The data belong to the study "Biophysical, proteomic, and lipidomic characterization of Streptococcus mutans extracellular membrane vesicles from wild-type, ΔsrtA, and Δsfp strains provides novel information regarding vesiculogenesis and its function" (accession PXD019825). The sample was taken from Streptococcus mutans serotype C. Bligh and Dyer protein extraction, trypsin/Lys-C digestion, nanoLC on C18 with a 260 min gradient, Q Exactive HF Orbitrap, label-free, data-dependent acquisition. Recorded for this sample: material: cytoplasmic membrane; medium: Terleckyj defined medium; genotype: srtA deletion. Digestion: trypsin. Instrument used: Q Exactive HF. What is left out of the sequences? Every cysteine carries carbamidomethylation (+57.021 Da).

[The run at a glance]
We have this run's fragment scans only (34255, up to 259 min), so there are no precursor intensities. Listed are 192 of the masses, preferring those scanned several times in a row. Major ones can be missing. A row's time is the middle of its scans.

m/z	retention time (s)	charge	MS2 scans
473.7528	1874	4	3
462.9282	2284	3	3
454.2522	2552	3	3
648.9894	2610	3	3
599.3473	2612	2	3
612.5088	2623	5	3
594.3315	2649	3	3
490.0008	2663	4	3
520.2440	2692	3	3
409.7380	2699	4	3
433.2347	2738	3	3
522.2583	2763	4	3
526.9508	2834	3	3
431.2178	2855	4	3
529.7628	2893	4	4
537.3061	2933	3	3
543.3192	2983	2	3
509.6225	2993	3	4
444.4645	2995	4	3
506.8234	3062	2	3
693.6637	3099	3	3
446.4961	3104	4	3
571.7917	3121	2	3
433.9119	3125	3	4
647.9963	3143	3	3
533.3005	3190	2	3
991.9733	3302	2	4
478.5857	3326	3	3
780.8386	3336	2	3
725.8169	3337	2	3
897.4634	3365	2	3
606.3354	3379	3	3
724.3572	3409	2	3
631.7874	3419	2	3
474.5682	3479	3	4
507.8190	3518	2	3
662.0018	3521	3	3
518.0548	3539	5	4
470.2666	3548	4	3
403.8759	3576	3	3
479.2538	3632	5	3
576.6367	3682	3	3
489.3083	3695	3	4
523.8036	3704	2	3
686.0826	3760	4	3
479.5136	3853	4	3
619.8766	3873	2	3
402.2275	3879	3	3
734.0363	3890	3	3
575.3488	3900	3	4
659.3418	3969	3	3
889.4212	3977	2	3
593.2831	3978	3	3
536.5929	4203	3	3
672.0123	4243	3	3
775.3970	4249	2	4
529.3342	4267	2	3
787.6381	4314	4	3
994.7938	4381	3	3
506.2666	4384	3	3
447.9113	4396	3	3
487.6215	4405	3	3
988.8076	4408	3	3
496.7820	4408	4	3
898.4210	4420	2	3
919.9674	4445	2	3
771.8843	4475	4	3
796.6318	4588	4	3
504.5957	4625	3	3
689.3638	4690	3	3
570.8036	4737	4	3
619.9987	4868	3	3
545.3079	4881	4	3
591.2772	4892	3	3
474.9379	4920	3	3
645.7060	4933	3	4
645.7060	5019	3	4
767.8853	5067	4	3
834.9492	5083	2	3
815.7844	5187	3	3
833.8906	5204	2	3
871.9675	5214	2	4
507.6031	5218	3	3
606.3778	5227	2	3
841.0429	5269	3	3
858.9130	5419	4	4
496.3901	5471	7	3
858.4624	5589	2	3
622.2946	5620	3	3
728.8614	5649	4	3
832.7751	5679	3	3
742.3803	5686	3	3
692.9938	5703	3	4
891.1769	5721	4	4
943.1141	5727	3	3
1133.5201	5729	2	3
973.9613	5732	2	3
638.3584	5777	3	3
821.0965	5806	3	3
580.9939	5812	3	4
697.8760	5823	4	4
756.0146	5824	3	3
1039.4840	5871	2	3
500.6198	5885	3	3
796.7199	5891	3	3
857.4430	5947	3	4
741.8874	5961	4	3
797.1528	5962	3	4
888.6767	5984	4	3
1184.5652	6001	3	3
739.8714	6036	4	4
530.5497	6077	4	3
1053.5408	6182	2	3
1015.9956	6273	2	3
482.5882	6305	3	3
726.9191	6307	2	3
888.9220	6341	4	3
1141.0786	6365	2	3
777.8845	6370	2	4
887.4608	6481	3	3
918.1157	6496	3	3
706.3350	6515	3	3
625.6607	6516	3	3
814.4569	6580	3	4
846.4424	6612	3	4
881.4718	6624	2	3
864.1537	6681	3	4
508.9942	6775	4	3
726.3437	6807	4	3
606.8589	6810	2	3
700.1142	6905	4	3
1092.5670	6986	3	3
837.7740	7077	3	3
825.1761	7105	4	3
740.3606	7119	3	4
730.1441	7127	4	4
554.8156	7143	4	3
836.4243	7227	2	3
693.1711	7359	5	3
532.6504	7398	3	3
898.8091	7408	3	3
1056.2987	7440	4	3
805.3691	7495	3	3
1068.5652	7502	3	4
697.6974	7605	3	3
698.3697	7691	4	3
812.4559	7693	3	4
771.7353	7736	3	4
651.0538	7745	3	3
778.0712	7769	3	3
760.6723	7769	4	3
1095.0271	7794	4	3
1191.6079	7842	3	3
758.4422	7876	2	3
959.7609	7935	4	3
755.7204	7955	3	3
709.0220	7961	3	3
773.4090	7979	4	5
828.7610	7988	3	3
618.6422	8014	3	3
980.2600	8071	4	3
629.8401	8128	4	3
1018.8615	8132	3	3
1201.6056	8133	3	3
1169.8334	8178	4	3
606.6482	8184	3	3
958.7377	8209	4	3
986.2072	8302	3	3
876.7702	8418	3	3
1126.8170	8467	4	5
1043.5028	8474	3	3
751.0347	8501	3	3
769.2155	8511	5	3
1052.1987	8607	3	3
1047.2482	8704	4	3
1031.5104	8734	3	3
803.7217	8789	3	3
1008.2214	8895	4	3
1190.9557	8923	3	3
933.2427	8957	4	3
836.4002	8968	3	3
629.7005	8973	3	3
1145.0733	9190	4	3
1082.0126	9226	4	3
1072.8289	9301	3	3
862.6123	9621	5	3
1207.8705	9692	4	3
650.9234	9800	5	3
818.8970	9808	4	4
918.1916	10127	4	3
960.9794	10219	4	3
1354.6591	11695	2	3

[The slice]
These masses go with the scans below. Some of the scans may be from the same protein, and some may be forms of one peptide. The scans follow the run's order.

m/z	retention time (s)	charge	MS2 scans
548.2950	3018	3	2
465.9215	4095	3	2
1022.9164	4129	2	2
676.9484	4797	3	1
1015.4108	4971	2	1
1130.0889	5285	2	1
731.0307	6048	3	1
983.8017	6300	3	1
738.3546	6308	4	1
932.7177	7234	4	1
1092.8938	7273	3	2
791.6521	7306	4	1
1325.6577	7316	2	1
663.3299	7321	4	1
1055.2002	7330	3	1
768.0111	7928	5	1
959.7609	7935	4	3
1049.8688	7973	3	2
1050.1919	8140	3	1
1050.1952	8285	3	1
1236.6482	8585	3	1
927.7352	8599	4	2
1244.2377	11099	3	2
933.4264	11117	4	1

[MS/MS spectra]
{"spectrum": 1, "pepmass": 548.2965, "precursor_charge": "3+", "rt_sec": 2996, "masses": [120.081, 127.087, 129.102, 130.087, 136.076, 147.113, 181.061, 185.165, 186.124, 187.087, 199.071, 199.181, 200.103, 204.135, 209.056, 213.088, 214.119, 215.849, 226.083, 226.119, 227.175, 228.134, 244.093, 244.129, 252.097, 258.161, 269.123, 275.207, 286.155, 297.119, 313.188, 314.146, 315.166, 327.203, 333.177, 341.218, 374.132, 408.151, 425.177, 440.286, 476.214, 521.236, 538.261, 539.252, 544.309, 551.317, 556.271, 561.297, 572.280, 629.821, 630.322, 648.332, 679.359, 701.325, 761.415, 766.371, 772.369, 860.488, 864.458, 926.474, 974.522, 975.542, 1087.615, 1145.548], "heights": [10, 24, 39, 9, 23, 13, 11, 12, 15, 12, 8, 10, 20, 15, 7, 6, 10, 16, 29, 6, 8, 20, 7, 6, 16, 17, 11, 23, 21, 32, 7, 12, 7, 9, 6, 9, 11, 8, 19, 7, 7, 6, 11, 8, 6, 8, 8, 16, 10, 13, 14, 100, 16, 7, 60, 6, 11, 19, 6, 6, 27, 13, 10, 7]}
Peptide: ENAQLLNVISGNDKK (prob. 99%)
Source protein: Glutamyl-tRNA(Gln) amidotransferase subunit A (gatA, Q8DSG5)
Peak assignments: 129.102: y1-H2O, 130.087: y1-NH3, 147.113: y1, 186.124: internal-NV-CO, 199.181: internal-LL-CO, 200.103: internal-AQ, 214.119: internal-NV, 226.083: b2-H2O, 227.175: internal-LL, 228.134: internal-LN, 244.093: b2, 244.129: y4-NH3(2+), 275.207: y2, 297.119: b3-H2O, 313.188: internal-AQL, 314.146: internal-NAQ, 327.203: internal-LNV, 341.218: internal-LLN, 374.132: internal-SGND, 425.177: b4-H2O, 440.286: internal-LLNV, 538.261: b5-H2O, 539.252: b5-NH3, 544.309: y10(2+), 556.271: b5, 561.297: y5, 630.322: y6-H2O, 648.332: y6, 761.415: y7, 766.371: b7-NH3, 860.488: y8, 864.458: b8-H2O, 974.522: y9, 1087.615: y10

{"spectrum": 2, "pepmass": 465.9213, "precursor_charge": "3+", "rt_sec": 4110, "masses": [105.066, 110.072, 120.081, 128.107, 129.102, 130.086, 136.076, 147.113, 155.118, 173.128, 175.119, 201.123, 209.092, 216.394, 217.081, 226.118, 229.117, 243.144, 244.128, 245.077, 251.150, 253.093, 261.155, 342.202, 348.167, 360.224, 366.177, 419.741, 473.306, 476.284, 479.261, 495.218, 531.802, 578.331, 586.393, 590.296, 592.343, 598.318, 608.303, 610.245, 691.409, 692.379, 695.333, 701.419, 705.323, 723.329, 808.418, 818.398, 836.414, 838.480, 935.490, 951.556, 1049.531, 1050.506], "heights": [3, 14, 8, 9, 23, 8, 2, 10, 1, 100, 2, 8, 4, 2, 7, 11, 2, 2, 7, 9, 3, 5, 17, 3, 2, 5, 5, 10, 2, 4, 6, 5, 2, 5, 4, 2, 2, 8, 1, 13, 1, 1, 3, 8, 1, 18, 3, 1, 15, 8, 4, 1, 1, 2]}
Peptide: SIDELHDLLVNK (prob. 99%)
Source protein: Glutamyl-tRNA(Gln) amidotransferase subunit A (gatA, Q8DSG5)
Peak assignments: 110.072: immonium H, 129.102: y1-H2O, 130.086: y1-NH3, 147.113: y1, 173.128: a2, 201.123: b2, 217.081: internal-DE-CO, 229.117: internal-ID, 243.144: y2-H2O, 244.128: y2-NH3, 245.077: internal-DE, 251.150: internal-LH, 253.093: internal-HD, 261.155: y2, 342.202: y6-H2O(2+), 348.167: b6(2+), 360.224: y3, 366.177: internal-LHD, 419.741: y7(2+), 473.306: y4, 476.284: y8(2+), 479.261: internal-LHDL, 495.218: internal-DELH, 531.802: y9-H2O(2+), 586.393: y5, 598.318: y10(2+), 695.333: b6, 701.419: y6, 838.480: y7, 951.556: y8

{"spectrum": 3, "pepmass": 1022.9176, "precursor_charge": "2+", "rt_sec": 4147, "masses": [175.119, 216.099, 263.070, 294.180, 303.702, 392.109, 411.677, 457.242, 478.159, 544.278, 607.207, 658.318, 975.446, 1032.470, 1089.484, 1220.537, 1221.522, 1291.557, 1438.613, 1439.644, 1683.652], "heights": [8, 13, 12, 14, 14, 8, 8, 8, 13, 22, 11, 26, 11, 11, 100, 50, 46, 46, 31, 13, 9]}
Peptide: TNM(ox)DEFAMGGSTENSYFK (prob. 99%)
Source protein: Glutamyl-tRNA(Gln) amidotransferase subunit A (gatA, Q8DSG5)
Peak assignments: 216.099: b2, 263.070: internal-M(ox)D, 294.180: y2, 457.242: y3, 478.159: b4, 544.278: y4, 607.207: b5, 658.318: y5, 975.446: y8, 1032.470: y9, 1089.484: y10, 1220.537: y11, 1291.557: y12, 1438.613: y13

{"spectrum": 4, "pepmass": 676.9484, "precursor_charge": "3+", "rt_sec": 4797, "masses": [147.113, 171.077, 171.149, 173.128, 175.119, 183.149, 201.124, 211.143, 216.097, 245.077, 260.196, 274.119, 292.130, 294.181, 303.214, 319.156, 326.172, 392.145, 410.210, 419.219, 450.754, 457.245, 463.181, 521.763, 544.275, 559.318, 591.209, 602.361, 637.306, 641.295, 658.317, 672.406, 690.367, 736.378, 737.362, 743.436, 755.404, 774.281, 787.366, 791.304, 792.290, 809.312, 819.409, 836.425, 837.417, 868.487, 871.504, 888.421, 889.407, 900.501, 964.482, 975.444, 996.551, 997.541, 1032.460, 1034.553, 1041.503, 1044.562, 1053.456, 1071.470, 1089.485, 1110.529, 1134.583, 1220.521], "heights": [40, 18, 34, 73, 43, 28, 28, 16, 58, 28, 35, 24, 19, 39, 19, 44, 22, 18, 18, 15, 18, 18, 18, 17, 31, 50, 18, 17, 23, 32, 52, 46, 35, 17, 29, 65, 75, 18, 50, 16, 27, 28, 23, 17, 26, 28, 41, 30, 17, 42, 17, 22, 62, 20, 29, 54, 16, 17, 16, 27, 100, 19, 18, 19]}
Relative to scan 3, the neutral mass is about 16.00 Da lighter. Recurring here: that scan's y2, y3, y4, y5, y8, y9, y10 and y11. Shifted by that mass: that scan's b5 to 591.209.
Peptide: TNMDEFAMGGSTENSYFK (prob. 99%)
Source protein: Glutamyl-tRNA(Gln) amidotransferase subunit A (gatA, Q8DSG5)
Peak assignments: 147.113: y1, 216.097: b2, 294.181: y2, 392.145: internal-DEF, 457.245: y3, 463.181: internal-DEFA, 544.275: y4, 591.209: b5, 641.295: y5-NH3, 658.317: y5, 787.366: y6, 791.304: b7-H2O, 792.290: b7-NH3, 809.312: b7, 888.421: y7, 975.444: y8, 1032.460: y9, 1071.470: y10-H2O, 1089.485: y10, 1220.521: y11

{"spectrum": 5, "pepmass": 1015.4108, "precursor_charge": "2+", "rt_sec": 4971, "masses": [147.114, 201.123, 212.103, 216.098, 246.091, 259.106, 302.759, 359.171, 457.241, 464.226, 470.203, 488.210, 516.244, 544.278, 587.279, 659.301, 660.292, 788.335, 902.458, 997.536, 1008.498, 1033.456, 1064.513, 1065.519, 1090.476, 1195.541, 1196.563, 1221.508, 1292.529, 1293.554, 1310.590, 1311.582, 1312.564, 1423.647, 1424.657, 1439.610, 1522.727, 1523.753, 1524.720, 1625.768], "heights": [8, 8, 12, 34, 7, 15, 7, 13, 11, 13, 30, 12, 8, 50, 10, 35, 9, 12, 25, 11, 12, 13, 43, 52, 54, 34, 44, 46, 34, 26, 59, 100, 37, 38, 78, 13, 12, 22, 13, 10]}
Compared with scan 4, the neutral mass is about 0.98 Da heavier. Shared peaks include scan 4's b2, y1, y3 and y4. Moved by the same mass: scan 4's y5 to 659.301, y6 to 788.335, y9 to 1033.456, y10 to 1090.476, y11 to 1221.508.
Peptide: TNMDEFAMGGSTEN(deam)SYFK (prob. 99%)
Source protein: Glutamyl-tRNA(Gln) amidotransferase subunit A (gatA, Q8DSG5)
Peak assignments: 147.114: y1, 216.098: b2, 246.091: internal-MGG, 457.241: y3, 544.278: y4, 659.301: y5, 788.335: y6, 1033.456: y9, 1090.476: y10, 1221.508: y11, 1292.529: y12, 1439.610: y13

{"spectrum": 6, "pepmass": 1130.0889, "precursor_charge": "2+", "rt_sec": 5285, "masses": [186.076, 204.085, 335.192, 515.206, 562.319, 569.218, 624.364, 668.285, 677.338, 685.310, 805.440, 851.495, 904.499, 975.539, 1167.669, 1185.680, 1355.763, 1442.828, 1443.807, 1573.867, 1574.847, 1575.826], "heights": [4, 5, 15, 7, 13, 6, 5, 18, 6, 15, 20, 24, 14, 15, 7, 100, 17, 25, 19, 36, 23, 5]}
Peptide: GIDADNVMSGIPLAVKDNISTK picked at isotope +1 (prob. 90%)
Source protein: Glutamyl-tRNA(Gln) amidotransferase subunit A (gatA, Q8DSG5)
Peak assignments: 335.192: y3, 562.319: y5, 569.218: b6-NH3, 668.285: b7-NH3, 677.338: y6, 685.310: b7, 805.440: y7, 904.499: y8, 975.539: y9, 1167.669: y11-H2O, 1185.680: y11, 1355.763: y13, 1442.828: y14, 1573.867: y15

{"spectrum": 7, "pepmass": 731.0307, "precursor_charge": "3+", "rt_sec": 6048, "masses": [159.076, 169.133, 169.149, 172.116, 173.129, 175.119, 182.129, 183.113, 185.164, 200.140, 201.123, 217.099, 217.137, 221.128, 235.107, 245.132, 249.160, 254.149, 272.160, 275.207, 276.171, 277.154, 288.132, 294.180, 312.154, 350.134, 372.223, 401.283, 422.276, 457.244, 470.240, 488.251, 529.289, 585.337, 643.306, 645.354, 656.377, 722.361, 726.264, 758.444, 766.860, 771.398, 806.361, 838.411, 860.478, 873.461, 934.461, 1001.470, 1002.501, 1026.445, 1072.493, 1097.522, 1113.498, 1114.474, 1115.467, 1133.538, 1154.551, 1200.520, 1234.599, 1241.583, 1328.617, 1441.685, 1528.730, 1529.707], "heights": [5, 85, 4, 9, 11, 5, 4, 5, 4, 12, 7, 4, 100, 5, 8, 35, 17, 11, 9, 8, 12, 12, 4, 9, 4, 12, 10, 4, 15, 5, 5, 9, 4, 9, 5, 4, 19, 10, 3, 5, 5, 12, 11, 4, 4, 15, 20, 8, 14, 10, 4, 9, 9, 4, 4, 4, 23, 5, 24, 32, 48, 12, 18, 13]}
Peptide: IMLGTFSLSSGYYDAYFKK (prob. 99%)
Source protein: Glutamyl-tRNA(Gln) amidotransferase subunit A (gatA, Q8DSG5)
Peak assignments: 159.076: internal-GT, 173.129: internal-SL-CO, 183.113: internal-SL-H2O, 201.123: internal-SL, 217.099: internal-FS-H2O, 217.137: a2, 235.107: internal-FS, 245.132: b2, 254.149: internal-LGT-H2O, 272.160: internal-LGT, 275.207: y2, 276.171: internal-FK, 350.134: internal-YDA, 422.276: y3, 585.337: y4, 656.377: y5, 771.398: y6, 838.411: y14(2+), 934.461: y7, 1097.522: y8, 1154.551: y9, 1241.583: y10, 1328.617: y11, 1441.685: y12, 1528.730: y13

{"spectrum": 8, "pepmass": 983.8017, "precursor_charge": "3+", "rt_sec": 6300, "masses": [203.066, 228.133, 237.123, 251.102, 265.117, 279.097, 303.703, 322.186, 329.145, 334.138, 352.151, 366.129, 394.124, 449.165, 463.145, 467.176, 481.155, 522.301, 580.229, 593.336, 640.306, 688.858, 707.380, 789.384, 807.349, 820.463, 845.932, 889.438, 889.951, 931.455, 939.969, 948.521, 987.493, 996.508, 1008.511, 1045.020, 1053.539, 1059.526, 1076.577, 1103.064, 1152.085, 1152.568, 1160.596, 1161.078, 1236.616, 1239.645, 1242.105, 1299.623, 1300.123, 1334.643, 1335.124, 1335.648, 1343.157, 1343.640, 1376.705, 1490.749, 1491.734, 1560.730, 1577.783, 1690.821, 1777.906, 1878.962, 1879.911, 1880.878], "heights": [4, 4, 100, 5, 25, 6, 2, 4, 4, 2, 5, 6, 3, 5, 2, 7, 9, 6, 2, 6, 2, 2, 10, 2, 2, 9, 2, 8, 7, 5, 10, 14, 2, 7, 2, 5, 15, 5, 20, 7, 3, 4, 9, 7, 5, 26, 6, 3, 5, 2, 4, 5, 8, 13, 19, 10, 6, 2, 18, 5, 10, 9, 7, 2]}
Peptide: TYSDYDVNLTSLSNHYQQLNASIFR (prob. 99%)
Source protein: Glucosyltransferase (SMU_835, Q8DUR8)
Peak assignments: 203.066: internal-SD, 228.133: internal-NL, 237.123: a2, 251.102: internal-YS, 265.117: b2, 279.097: internal-DY, 322.186: y2, 329.145: internal-DVN, 334.138: b3-H2O, 352.151: b3, 366.129: internal-YSD, 394.124: internal-DYD, 449.165: b4-H2O, 467.176: b4, 481.155: internal-SDYD, 522.301: y4, 593.336: y5, 688.858: y11(2+), 707.380: y6, 789.384: y13(2+), 820.463: y7, 845.932: y14(2+), 889.438: y15(2+), 931.455: y16-NH3(2+), 939.969: y16(2+), 948.521: y8, 996.508: y17(2+), 1045.020: y18-NH3(2+), 1053.539: y18(2+), 1076.577: y9, 1103.064: y19(2+), 1152.085: y20-NH3(2+), 1160.596: y20(2+), 1239.645: y10, 1242.105: y21(2+), 1299.623: y22(2+), 1300.123: y22(2+) M+1, 1334.643: y23-NH3(2+), 1343.157: y23(2+), 1376.705: y11, 1490.749: y12, 1560.730: y13-NH3, 1577.783: y13, 1777.906: y15, 1878.962: y16

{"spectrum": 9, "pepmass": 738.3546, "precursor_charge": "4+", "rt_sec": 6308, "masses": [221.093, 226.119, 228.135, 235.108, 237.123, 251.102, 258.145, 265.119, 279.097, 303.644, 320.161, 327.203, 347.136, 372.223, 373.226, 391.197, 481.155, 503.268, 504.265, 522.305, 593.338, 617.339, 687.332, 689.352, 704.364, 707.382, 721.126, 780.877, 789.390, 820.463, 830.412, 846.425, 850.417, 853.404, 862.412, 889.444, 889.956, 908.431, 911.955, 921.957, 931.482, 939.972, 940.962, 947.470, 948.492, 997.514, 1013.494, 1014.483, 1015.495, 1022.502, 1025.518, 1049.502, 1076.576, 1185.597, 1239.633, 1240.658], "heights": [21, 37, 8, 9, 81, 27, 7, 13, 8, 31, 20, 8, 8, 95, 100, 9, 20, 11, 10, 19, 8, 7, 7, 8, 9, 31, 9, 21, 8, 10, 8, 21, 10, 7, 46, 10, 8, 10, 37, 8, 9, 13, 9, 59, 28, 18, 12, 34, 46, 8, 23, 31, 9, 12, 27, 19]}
Peptide: TYSDYDVNLTSLSNHYQQLNASIFR picked at isotope +1 (prob. 80%) or TYSDYDVN(deam)LTSLSNHYQQLNASIFR (prob. 10%)
Source protein: Glucosyltransferase (SMU_835, Q8DUR8)
Peak assignments under the best match: 237.123: a2, 265.119: b2, 327.203: internal-VNL, 481.155: internal-SDYD, 522.305: y4, 593.338: y5, 707.382: y6, 780.877: y13-NH3(2+), 789.390: y13(2+), 820.463: y7, 889.444: y15(2+), 931.482: y8-NH3, 939.972: y16(2+), 1076.576: y9, 1239.633: y10

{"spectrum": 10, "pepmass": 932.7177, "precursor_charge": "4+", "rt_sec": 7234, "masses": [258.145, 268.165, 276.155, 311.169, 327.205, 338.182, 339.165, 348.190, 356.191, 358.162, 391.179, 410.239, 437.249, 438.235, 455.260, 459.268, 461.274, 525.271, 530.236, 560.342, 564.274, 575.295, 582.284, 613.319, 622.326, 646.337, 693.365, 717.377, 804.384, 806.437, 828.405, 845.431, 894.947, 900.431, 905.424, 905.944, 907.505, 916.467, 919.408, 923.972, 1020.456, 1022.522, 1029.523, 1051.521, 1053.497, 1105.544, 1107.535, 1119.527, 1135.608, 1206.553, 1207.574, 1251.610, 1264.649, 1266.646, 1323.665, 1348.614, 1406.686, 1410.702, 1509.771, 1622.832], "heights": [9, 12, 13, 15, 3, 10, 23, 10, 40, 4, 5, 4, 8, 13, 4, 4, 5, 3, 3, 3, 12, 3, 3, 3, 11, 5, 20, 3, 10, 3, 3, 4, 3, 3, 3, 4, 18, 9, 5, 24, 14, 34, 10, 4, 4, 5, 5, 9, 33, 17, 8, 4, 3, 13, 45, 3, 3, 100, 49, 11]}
Peptide: ATLEDIKEREETVGSFITVTQEEALAQAAAIDEK and a sodium ion in place of a proton (+21.982 Da), position not fixed by the fragments (prob. 40%)
Source protein: Glutamyl-tRNA(Gln) amidotransferase subunit A (gatA, Q8DSG5), if the peptide is right
Peak assignments: 258.145: y2-H2O, 268.165: b3-H2O, 276.155: y2, 391.179: y3, 530.236: b5, 575.295: y5, 646.337: y6, 717.377: y7, 828.405: y8-NH3, 845.431: y8, 900.431: b24(3+), 916.467: y9, 1051.521: b19-NH3(2+), 1107.535: y21(2+), 1251.610: y12, 1406.686: b25(2+)

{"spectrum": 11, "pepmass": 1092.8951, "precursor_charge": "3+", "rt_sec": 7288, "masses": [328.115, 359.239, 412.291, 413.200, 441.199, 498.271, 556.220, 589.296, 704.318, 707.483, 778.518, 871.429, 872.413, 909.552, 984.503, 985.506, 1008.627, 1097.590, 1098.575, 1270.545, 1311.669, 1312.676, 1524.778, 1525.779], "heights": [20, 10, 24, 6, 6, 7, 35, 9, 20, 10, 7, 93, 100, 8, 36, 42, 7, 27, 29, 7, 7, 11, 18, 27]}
Peptide: KLGIPVVAMVDTNADPDDIDVIIPAN(deam)DDAIR (prob. 35%) or KLGIPVVAMVDTN(deam)ADPDDIDVIIPANDDAIR (prob. 5%)
Source protein: Small ribosomal subunit protein uS2 (rpsB, Q8DS11), if the peptide is right
Peak assignments under the best match: 328.115: internal-DPD, 359.239: y3, 412.291: b4, 441.199: internal-PDDI, 498.271: internal-PVVAM, 556.220: internal-PDDID, 589.296: y5, 704.318: y6, 707.483: b7, 778.518: b8, 872.413: y8, 909.552: b9, 985.506: y9, 1008.627: b10, 1098.575: y10, 1312.676: y12

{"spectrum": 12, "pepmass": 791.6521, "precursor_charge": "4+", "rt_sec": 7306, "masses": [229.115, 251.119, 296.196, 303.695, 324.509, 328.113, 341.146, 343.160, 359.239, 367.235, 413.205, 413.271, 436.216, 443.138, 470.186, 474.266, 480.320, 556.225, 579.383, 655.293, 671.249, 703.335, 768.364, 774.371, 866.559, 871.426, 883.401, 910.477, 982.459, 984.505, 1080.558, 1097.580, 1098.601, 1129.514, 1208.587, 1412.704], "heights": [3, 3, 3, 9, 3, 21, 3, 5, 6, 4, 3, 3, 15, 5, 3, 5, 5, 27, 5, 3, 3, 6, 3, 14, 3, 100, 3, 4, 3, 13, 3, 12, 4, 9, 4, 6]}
Peptide: LGIPVVAM(ox)VDTNADPDDIDVIIPANDDAIR (prob. 90%)
Source protein: Small ribosomal subunit protein uS2 (rpsB, Q8DS11)
Peak assignments: 229.115: internal-DI, 296.196: internal-PVV, 328.113: internal-DPD, 343.160: y6-H2O(2+), 359.239: y3, 367.235: internal-GIPV, 436.216: y8(2+), 443.138: internal-DPDD, 474.266: y4, 480.320: b5, 556.225: internal-PDDID, 579.383: b6, 655.293: internal-PDDIDV, 703.335: y6, 774.371: y7, 871.426: y8, 984.505: y9, 1080.558: y10-NH3, 1097.580: y10, 1412.704: b14

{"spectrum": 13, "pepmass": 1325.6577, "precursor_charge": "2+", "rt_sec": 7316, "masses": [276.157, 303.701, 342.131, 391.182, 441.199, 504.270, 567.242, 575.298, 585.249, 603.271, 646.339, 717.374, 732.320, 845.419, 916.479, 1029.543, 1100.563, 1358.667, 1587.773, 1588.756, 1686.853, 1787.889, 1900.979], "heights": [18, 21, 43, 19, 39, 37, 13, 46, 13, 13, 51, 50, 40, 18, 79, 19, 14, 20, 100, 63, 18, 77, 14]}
Peptide: EETVGSFITVTQEEALAQAAAIDEK (prob. 99%)
Source protein: Glutamyl-tRNA(Gln) amidotransferase subunit A (gatA, Q8DSG5)
Peak assignments: 276.157: y2, 342.131: b3-H2O, 391.182: y3, 441.199: b4-H2O, 504.270: y4, 575.298: y5, 585.249: b6-H2O, 603.271: b6, 646.339: y6, 717.374: y7, 732.320: b7-H2O, 845.419: b8-H2O, 916.479: y9, 1029.543: y10, 1358.667: y13, 1587.773: y15, 1686.853: y16, 1787.889: y17, 1900.979: y18

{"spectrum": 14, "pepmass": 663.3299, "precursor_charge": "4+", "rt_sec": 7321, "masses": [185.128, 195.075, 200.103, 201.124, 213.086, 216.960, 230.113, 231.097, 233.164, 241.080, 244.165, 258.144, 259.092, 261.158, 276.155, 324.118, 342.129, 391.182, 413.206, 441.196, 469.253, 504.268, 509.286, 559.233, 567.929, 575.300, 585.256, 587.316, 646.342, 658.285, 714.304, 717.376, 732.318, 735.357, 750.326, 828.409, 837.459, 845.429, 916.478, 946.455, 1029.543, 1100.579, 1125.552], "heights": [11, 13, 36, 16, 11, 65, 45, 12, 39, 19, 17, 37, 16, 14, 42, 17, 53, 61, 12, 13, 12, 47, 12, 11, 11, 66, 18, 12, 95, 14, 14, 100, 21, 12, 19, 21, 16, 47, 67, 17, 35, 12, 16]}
The same neutral mass as scan 13, in a different charge state and at about the same time. The peaks in common include scan 13's y2, y3, y4, y5, y6, y7, y9 and y10.
Peptide: EETVGSFITVTQEEALAQAAAIDEK (prob. 99%)
Source protein: Glutamyl-tRNA(Gln) amidotransferase subunit A (gatA, Q8DSG5)
Peak assignments: 185.128: internal-AL, 200.103: internal-AQ, 201.124: internal-TV, 230.113: internal-TQ, 231.097: a2, 233.164: internal-FI-CO, 241.080: b2-H2O, 258.144: y2-H2O, 259.092: b2, 261.158: internal-FI, 276.155: y2, 342.129: b3-H2O, 391.182: y3, 441.196: b4-H2O, 504.268: y4, 575.300: y5, 585.256: b6-H2O, 646.342: y6, 717.376: y7, 732.318: b7-H2O, 735.357: y14-NH3(2+), 750.326: b7, 828.409: y8-NH3, 845.429: y8, 916.478: y9, 946.455: b9-H2O, 1029.543: y10, 1100.579: y11

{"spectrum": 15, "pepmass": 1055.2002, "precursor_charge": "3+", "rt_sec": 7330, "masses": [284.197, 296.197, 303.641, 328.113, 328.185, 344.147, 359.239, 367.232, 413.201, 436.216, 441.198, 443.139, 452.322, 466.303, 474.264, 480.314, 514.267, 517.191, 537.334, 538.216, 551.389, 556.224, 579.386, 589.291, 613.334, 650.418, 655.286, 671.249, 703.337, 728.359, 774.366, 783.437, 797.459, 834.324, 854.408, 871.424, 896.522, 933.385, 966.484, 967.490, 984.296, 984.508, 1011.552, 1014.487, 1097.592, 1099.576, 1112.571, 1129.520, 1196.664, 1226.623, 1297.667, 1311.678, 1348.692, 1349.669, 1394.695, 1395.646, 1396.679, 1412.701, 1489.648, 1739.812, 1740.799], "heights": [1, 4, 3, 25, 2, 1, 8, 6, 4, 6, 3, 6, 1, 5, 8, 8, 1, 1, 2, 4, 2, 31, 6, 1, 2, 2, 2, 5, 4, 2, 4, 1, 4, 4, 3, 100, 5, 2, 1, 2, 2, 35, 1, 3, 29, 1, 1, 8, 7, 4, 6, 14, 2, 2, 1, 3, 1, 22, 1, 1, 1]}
Same neutral mass as scan 12, in a different charge state and at about the same time. Shared peaks include that scan's y3, y4, y6, y7, y8, y8(2+), y9 and y10.
Peptide: LGIPVVAM(ox)VDTNADPDDIDVIIPANDDAIR (prob. 99%)
Source protein: Small ribosomal subunit protein uS2 (rpsB, Q8DS11)
Peak assignments: 284.197: b3, 296.197: internal-PVV, 328.113: internal-DPD, 328.185: internal-IDV, 344.147: internal-DDI, 359.239: y3, 367.232: internal-GIPV, 436.216: y8(2+), 441.198: internal-PDDI, 443.139: internal-DPDD, 452.322: a5, 474.264: y4, 480.314: b5, 514.267: internal-PVVAM(ox), 551.389: a6, 556.224: internal-PDDID, 579.386: b6, 589.291: y5, 613.334: internal-PVVAM(ox)V, 650.418: b7, 655.286: internal-PDDIDV, 703.337: y6, 774.366: y7, 797.459: b8, 854.408: y8-NH3, 871.424: y8, 896.522: b9, 966.484: y9-H2O, 967.490: y9-NH3, 984.508: y9, 1011.552: b10, 1097.592: y10, 1196.664: y11, 1226.623: b12, 1297.667: b13, 1311.678: y12, 1394.695: b14-H2O, 1412.701: b14, 1739.812: b17

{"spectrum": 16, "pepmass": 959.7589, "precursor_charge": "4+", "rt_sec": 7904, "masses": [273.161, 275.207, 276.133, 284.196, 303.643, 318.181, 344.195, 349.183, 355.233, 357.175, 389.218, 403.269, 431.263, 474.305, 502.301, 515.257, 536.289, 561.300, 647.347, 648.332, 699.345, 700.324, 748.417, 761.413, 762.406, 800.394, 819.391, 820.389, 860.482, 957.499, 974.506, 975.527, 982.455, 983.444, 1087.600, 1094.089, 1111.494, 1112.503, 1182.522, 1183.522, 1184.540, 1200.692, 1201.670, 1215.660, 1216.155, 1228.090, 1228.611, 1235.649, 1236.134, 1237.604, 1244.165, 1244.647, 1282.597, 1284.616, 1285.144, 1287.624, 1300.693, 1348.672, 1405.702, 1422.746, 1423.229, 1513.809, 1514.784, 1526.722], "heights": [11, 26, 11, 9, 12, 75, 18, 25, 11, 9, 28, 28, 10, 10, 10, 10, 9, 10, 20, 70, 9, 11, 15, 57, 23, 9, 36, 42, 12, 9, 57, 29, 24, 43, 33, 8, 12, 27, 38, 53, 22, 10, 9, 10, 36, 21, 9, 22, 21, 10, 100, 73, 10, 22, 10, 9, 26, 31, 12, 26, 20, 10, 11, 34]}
Compared with scan 1, the neutral mass is about 2193.14 Da heavier. Shared peaks include scan 1's y2, y5, y6, y7, y8 and y10.
Peptide: FGLIAFGSSLDQIGPFSQTVKENAQLLNVISGNDKK (prob. 90%)
Source protein: Glutamyl-tRNA(Gln) amidotransferase subunit A (gatA, Q8DSG5)
Peak assignments: 275.207: y2, 276.133: internal-AFG, 284.196: internal-GLI, 318.181: b3, 355.233: internal-QLL, 357.175: internal-LDQ, 389.218: internal-IAFG, 403.269: a4, 431.263: b4, 474.305: a5, 502.301: b5, 561.300: y5, 648.332: y6, 748.417: y14-H2O(2+), 761.413: y7, 860.482: y8, 957.499: y9-NH3, 975.527: b10-H2O, 1087.600: y10, 1200.692: y11, 1215.660: y22(2+), 1235.649: y23-NH3(2+), 1244.165: y23(2+), 1300.693: y24(2+), 1422.746: b27-H2O(2+), 1423.229: b27-NH3(2+), 1513.809: y14

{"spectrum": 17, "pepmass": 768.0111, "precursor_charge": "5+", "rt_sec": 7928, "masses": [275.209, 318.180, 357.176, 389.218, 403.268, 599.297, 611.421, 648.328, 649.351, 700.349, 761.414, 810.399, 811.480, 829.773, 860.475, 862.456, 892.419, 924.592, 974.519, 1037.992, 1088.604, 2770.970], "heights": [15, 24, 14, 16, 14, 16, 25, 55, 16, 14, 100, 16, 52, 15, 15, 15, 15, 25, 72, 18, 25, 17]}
Same neutral mass as scan 16, at another charge and at about the same time. Recurring here: scan 16's b3, y2, y6, y7 and y8.
Peptide: FGLIAFGSSLDQIGPFSQTVKENAQLLNVISGNDKK (prob. 60%)
Source protein: Glutamyl-tRNA(Gln) amidotransferase subunit A (gatA, Q8DSG5), if the peptide is right
Peak assignments: 275.209: y2, 318.180: b3, 357.176: internal-LDQ, 389.218: internal-IAFG, 648.328: y6, 761.414: y7, 829.773: y23(3+), 860.475: y8, 974.519: y9

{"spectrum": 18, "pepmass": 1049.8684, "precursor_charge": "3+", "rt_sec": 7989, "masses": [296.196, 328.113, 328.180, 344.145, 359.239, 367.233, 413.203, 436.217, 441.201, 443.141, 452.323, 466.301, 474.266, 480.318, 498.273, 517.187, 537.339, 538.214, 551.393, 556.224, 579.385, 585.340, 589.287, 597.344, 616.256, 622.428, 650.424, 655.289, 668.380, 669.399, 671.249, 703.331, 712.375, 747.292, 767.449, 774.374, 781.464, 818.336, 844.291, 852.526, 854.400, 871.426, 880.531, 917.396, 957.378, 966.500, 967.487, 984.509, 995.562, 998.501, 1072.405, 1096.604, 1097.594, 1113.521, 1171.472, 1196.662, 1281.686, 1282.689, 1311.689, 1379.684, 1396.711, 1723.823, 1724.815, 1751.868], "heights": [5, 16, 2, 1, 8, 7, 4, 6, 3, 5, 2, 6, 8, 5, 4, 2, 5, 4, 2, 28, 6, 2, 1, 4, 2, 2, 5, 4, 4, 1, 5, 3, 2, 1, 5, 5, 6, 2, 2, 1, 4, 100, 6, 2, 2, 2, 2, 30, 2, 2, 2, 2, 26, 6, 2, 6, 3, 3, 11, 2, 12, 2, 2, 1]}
Against scan 15, this peptide measures about 16.00 Da lighter. Recurring here: that scan's y6, y7, y8, y8(2+), y9, y10, y11 and y12. Moved by the same mass: that scan's b8 to 781.464, b9 to 880.531, b10 to 995.562, b13 to 1281.686, b14 to 1396.711.
Peptide: LGIPVVAMVDTNADPDDIDVIIPANDDAIR (prob. 99%)
Source protein: Small ribosomal subunit protein uS2 (rpsB, Q8DS11)
Peak assignments: 296.196: internal-PVV, 328.113: internal-DPD, 344.145: internal-DDI, 359.239: y3, 367.233: internal-GIPV, 436.217: y8(2+), 441.201: internal-PDDI, 443.141: internal-DPDD, 452.323: a5, 474.266: y4, 480.318: b5, 498.273: internal-PVVAM, 551.393: a6, 556.224: internal-PDDID, 579.385: b6, 597.344: internal-PVVAMV, 622.428: a7, 650.424: b7, 655.289: internal-PDDIDV, 703.331: y6, 774.374: y7, 781.464: b8, 854.400: y8-NH3, 871.426: y8, 880.531: b9, 966.500: y9-H2O, 967.487: y9-NH3, 984.509: y9, 995.562: b10, 1096.604: b11, 1097.594: y10, 1196.662: y11, 1281.686: b13, 1282.689: b13 M+1, 1311.689: y12, 1379.684: b14-NH3, 1396.711: b14, 1723.823: b17, 1724.815: b17 M+1, 1751.868: y16

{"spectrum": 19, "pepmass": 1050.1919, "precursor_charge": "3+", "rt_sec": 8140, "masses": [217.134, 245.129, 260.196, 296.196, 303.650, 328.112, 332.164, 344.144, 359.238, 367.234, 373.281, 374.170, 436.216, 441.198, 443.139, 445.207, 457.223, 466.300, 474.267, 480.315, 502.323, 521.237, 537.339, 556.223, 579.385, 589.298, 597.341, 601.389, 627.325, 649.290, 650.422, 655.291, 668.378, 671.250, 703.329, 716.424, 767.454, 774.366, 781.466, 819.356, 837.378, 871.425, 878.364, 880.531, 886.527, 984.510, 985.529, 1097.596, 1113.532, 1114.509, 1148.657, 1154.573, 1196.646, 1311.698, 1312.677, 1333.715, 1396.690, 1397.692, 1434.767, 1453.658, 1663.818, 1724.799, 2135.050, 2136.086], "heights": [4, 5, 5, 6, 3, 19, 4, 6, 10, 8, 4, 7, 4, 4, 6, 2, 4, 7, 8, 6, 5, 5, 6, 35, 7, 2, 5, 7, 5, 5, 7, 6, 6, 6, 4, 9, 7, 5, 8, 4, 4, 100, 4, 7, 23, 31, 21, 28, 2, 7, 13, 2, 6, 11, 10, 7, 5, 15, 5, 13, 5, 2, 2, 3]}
Against scan 18, this peptide measures about 0.97 Da heavier. Shared peaks include scan 18's y6, y7, y8, y8(2+), y9, y10, y11 and y12. Moved by the same mass: scan 18's b14 to 1397.692, b17 to 1724.799.
Peptide: LGIPVVAMVDTN(deam)ADPDDIDVIIPANDDAIR (prob. 90%)
Source protein: Small ribosomal subunit protein uS2 (rpsB, Q8DS11)
Peak assignments: 296.196: internal-PVV, 328.112: internal-DPD, 344.144: internal-DDI, 359.238: y3, 367.234: internal-GIPV, 436.216: y8(2+), 441.198: internal-PDDI, 443.139: internal-DPDD, 474.267: y4, 480.315: b5, 556.223: internal-PDDID, 579.385: b6, 589.298: y5, 597.341: internal-PVVAMV, 650.422: b7, 655.291: internal-PDDIDV, 703.329: y6, 774.366: y7, 781.466: b8, 871.425: y8, 880.531: b9, 984.510: y9, 1097.596: y10, 1196.646: y11, 1311.698: y12, 1397.692: b14, 1724.799: b17

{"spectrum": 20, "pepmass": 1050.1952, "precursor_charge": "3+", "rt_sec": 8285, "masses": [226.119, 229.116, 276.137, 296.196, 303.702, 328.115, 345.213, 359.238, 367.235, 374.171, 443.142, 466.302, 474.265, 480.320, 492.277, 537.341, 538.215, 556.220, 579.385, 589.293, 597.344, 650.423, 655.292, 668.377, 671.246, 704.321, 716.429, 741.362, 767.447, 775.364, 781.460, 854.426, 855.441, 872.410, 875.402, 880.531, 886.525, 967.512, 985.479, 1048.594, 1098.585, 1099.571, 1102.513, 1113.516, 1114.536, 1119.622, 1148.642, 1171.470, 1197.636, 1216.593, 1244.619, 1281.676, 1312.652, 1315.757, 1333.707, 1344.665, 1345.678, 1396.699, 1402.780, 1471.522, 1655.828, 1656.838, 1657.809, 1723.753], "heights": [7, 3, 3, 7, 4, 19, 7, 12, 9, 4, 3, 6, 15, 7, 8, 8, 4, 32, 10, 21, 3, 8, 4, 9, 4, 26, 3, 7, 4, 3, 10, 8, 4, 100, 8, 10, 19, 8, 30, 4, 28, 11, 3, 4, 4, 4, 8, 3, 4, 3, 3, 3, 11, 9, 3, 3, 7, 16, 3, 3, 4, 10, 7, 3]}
The same precursor as scan 19, but 2 min later. A modification may sit on another residue here, which would move the fragments between the two sites. The peaks in common include scan 19's b5, b6, b7, b8, b9, y3, y4 and y5.
Peptide: LGIPVVAMVDTNADPDDIDVIIPAN(deam)DDAIR (prob. 99%)
Source protein: Small ribosomal subunit protein uS2 (rpsB, Q8DS11)
Peak assignments: 229.116: internal-DI, 296.196: internal-PVV, 328.115: internal-DPD, 359.238: y3, 367.235: internal-GIPV, 443.142: internal-DPDD, 474.265: y4, 480.320: b5, 556.220: internal-PDDID, 579.385: b6, 589.293: y5, 597.344: internal-PVVAMV, 650.423: b7, 655.292: internal-PDDIDV, 704.321: y6, 775.364: y7, 781.460: b8, 872.410: y8, 880.531: b9, 985.479: y9, 1098.585: y10, 1197.636: y11, 1281.676: b13, 1312.652: y12, 1396.699: b14, 1655.828: y15

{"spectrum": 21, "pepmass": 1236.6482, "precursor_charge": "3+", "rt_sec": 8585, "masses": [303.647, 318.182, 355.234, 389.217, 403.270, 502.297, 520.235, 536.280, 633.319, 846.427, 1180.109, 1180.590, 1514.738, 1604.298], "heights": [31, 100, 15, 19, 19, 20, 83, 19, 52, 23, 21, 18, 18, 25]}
Compared with scan 16, this peptide measures about 128.08 Da lighter. Recurring here: scan 16's b3 and b5. Moved by the same mass, divided by the ion's charge: that scan's y6 to 520.235 (y5 here), y7 to 633.319 (y6 here), y23(2+) to 1180.109 (y22(2+) here).
Peptide: FGLIAFGSSLDQIGPFSQTVKENAQLLNVISGNDK (prob. 60%)
Source protein: Glutamyl-tRNA(Gln) amidotransferase subunit A (gatA, Q8DSG5), if the peptide is right
Peak assignments: 318.182: b3, 355.234: internal-QLL, 389.217: internal-IAFG, 502.297: b5, 520.235: y5, 633.319: y6, 846.427: y8, 1180.109: y22(2+)

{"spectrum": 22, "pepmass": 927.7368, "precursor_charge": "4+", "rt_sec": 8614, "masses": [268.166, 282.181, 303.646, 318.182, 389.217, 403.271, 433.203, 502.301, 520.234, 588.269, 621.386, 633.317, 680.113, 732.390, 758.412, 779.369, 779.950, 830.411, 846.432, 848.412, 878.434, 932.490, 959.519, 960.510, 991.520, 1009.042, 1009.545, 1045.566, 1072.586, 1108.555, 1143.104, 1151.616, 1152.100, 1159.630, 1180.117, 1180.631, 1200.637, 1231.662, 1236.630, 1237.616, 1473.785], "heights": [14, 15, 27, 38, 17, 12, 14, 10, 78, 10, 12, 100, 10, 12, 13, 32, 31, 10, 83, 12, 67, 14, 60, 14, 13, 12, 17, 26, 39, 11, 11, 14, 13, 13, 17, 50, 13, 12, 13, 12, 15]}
Compared with scan 16, this peptide measures about 128.09 Da lighter. Recurring here: that scan's b3 and b5. Shifted by that mass: scan 16's y5 to 433.203 (y4 here), y6 to 520.234 (y5 here), y7 to 633.317 (y6 here), y8 to 732.390 (y7 here), y10 to 959.519 (y9 here).
Peptide: FGLIAFGSSLDQIGPFSQTVKENAQLLNVISGNDK (prob. 90%)
Source protein: Glutamyl-tRNA(Gln) amidotransferase subunit A (gatA, Q8DSG5)
Peak assignments: 268.166: internal-IGP, 318.182: b3, 389.217: internal-IAFG, 433.203: y4, 502.301: b5, 520.234: y5, 633.317: y6, 732.390: y7, 846.432: y8, 959.519: y9, 1072.586: y10, 1108.555: b11, 1143.104: y21-NH3(2+), 1151.616: y21(2+), 1180.117: y22(2+), 1200.637: y11, 1236.630: b12

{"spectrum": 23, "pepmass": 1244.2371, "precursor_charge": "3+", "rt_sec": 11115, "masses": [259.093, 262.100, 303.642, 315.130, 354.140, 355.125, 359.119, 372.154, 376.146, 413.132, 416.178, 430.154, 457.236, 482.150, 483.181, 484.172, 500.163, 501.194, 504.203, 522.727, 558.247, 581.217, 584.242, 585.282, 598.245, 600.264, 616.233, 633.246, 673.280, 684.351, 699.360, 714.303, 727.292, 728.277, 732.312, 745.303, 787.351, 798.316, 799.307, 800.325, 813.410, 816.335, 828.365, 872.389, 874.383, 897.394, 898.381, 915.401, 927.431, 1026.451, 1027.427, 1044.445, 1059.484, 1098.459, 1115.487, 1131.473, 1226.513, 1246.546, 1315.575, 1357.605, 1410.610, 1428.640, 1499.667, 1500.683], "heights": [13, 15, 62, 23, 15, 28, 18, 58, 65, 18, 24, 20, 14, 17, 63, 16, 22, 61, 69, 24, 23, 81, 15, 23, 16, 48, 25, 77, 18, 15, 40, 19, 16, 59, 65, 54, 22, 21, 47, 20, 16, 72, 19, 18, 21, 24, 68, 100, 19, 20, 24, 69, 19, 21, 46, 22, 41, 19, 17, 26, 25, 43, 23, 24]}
Peptide: QGEDSVEAVEAELAAGETQADSIEEIVEVVEGANEN (prob. 90%)
Source protein: Small ribosomal subunit protein uS2 (rpsB, Q8DS11)
Peak assignments: 259.093: internal-EE, 262.100: y2, 315.130: b3, 359.119: y3-NH3, 376.146: y3, 413.132: b4-NH3, 416.178: internal-GETQ, 430.154: b4, 500.163: b5-NH3, 504.203: y5, 598.245: b6-H2O, 633.246: y6, 714.303: y7-H2O, 727.292: b7-H2O, 728.277: b7-NH3, 732.312: y7, 745.303: b7, 798.316: b8-H2O, 799.307: b8-NH3, 816.335: b8, 897.394: b9-H2O, 898.381: b9-NH3, 915.401: b9, 1027.427: b10-NH3, 1044.445: b10, 1059.484: y10, 1098.459: b11-NH3, 1115.487: b11, 1226.513: b12-H2O, 1357.605: b13, 1428.640: b14, 1499.667: b15, 1500.683: b15 M+1

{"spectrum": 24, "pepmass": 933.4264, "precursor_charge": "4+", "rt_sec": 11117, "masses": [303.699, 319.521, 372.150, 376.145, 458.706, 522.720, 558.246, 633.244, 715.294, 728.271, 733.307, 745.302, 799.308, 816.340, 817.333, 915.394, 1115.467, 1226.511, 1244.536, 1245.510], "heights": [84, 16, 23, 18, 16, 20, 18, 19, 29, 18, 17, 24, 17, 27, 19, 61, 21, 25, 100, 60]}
The same neutral mass as scan 23, at another charge and at about the same time. Recurring here: that scan's b7, b8, b9, b11, y3 and y6.
Peptide: QGEDSVEAVEAELAAGETQADSIEEIVEVVEGANEN (prob. 60%)
Source protein: Small ribosomal subunit protein uS2 (rpsB, Q8DS11), if the peptide is right
Peak assignments: 372.150: internal-EGAN, 376.145: y3, 633.244: y6, 715.294: y7-NH3, 728.271: b7-NH3, 745.302: b7, 799.308: b8-NH3, 816.340: b8, 915.394: b9, 1115.467: b11, 1226.511: b12-H2O, 1244.536: b12

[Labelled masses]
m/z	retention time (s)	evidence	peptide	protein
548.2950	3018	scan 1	ENAQLLNVISGNDKK	gatA
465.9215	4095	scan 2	SIDELHDLLVNK	gatA
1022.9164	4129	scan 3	TNM(ox)DEFAMGGSTENSYFK	gatA
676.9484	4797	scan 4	TNMDEFAMGGSTENSYFK	gatA
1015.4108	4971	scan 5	TNMDEFAMGGSTEN(deam)SYFK	gatA
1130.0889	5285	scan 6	GIDADNVMSGIPLAVKDNISTK picked at isotope +1	gatA
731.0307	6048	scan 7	IMLGTFSLSSGYYDAYFKK	gatA
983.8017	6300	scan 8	TYSDYDVNLTSLSNHYQQLNASIFR	Glucosyltransferase (Q8DUR8)
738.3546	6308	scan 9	TYSDYDVNLTSLSNHYQQLNASIFR picked at isotope +1 (uncertain)	Glucosyltransferase (Q8DUR8)
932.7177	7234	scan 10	ATLEDIKEREETVGSFITVTQEEALAQAAAIDEK with a sodium ion in place of a proton (+21.982 Da); the site is not settled (only a guess)	gatA, if the peptide is right
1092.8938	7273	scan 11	KLGIPVVAMVDTNADPDDIDVIIPAN(deam)DDAIR (only a guess)	rpsB, if the peptide is right
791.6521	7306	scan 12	LGIPVVAM(ox)VDTNADPDDIDVIIPANDDAIR	rpsB
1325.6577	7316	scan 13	EETVGSFITVTQEEALAQAAAIDEK	gatA
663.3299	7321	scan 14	EETVGSFITVTQEEALAQAAAIDEK	gatA
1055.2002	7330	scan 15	LGIPVVAM(ox)VDTNADPDDIDVIIPANDDAIR	rpsB
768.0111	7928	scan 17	FGLIAFGSSLDQIGPFSQTVKENAQLLNVISGNDKK (uncertain)	gatA, if the peptide is right
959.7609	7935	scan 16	FGLIAFGSSLDQIGPFSQTVKENAQLLNVISGNDKK	gatA
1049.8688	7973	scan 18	LGIPVVAMVDTNADPDDIDVIIPANDDAIR	rpsB
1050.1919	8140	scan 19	LGIPVVAMVDTN(deam)ADPDDIDVIIPANDDAIR	rpsB
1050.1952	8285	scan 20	LGIPVVAMVDTNADPDDIDVIIPAN(deam)DDAIR	rpsB
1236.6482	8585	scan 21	FGLIAFGSSLDQIGPFSQTVKENAQLLNVISGNDK (uncertain)	gatA, if the peptide is right
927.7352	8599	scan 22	FGLIAFGSSLDQIGPFSQTVKENAQLLNVISGNDK	gatA
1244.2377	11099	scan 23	QGEDSVEAVEAELAAGETQADSIEEIVEVVEGANEN	rpsB
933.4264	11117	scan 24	QGEDSVEAVEAELAAGETQADSIEEIVEVVEGANEN (uncertain)	rpsB, if the peptide is right

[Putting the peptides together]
- Scans 1, 2, 3, 4, 5, 6, 7, 13, 14, 16 and 22: 8 peptides of Glutamyl-tRNA(Gln) amidotransferase subunit A (gatA, Q8DSG5). These scans cover residues 7-18, 37-83, 120-137, 199-234 and 357-375 of its 488 residues. Scans 10, 17 and 21 may belong here too.
- Scans 12, 15, 18, 19, 20 and 23: 2 peptides of Small ribosomal subunit protein uS2 (rpsB, Q8DS11). These scans cover residues 179-208 and 226-261 of its 261 residues. Scans 11 and 24 may belong here too.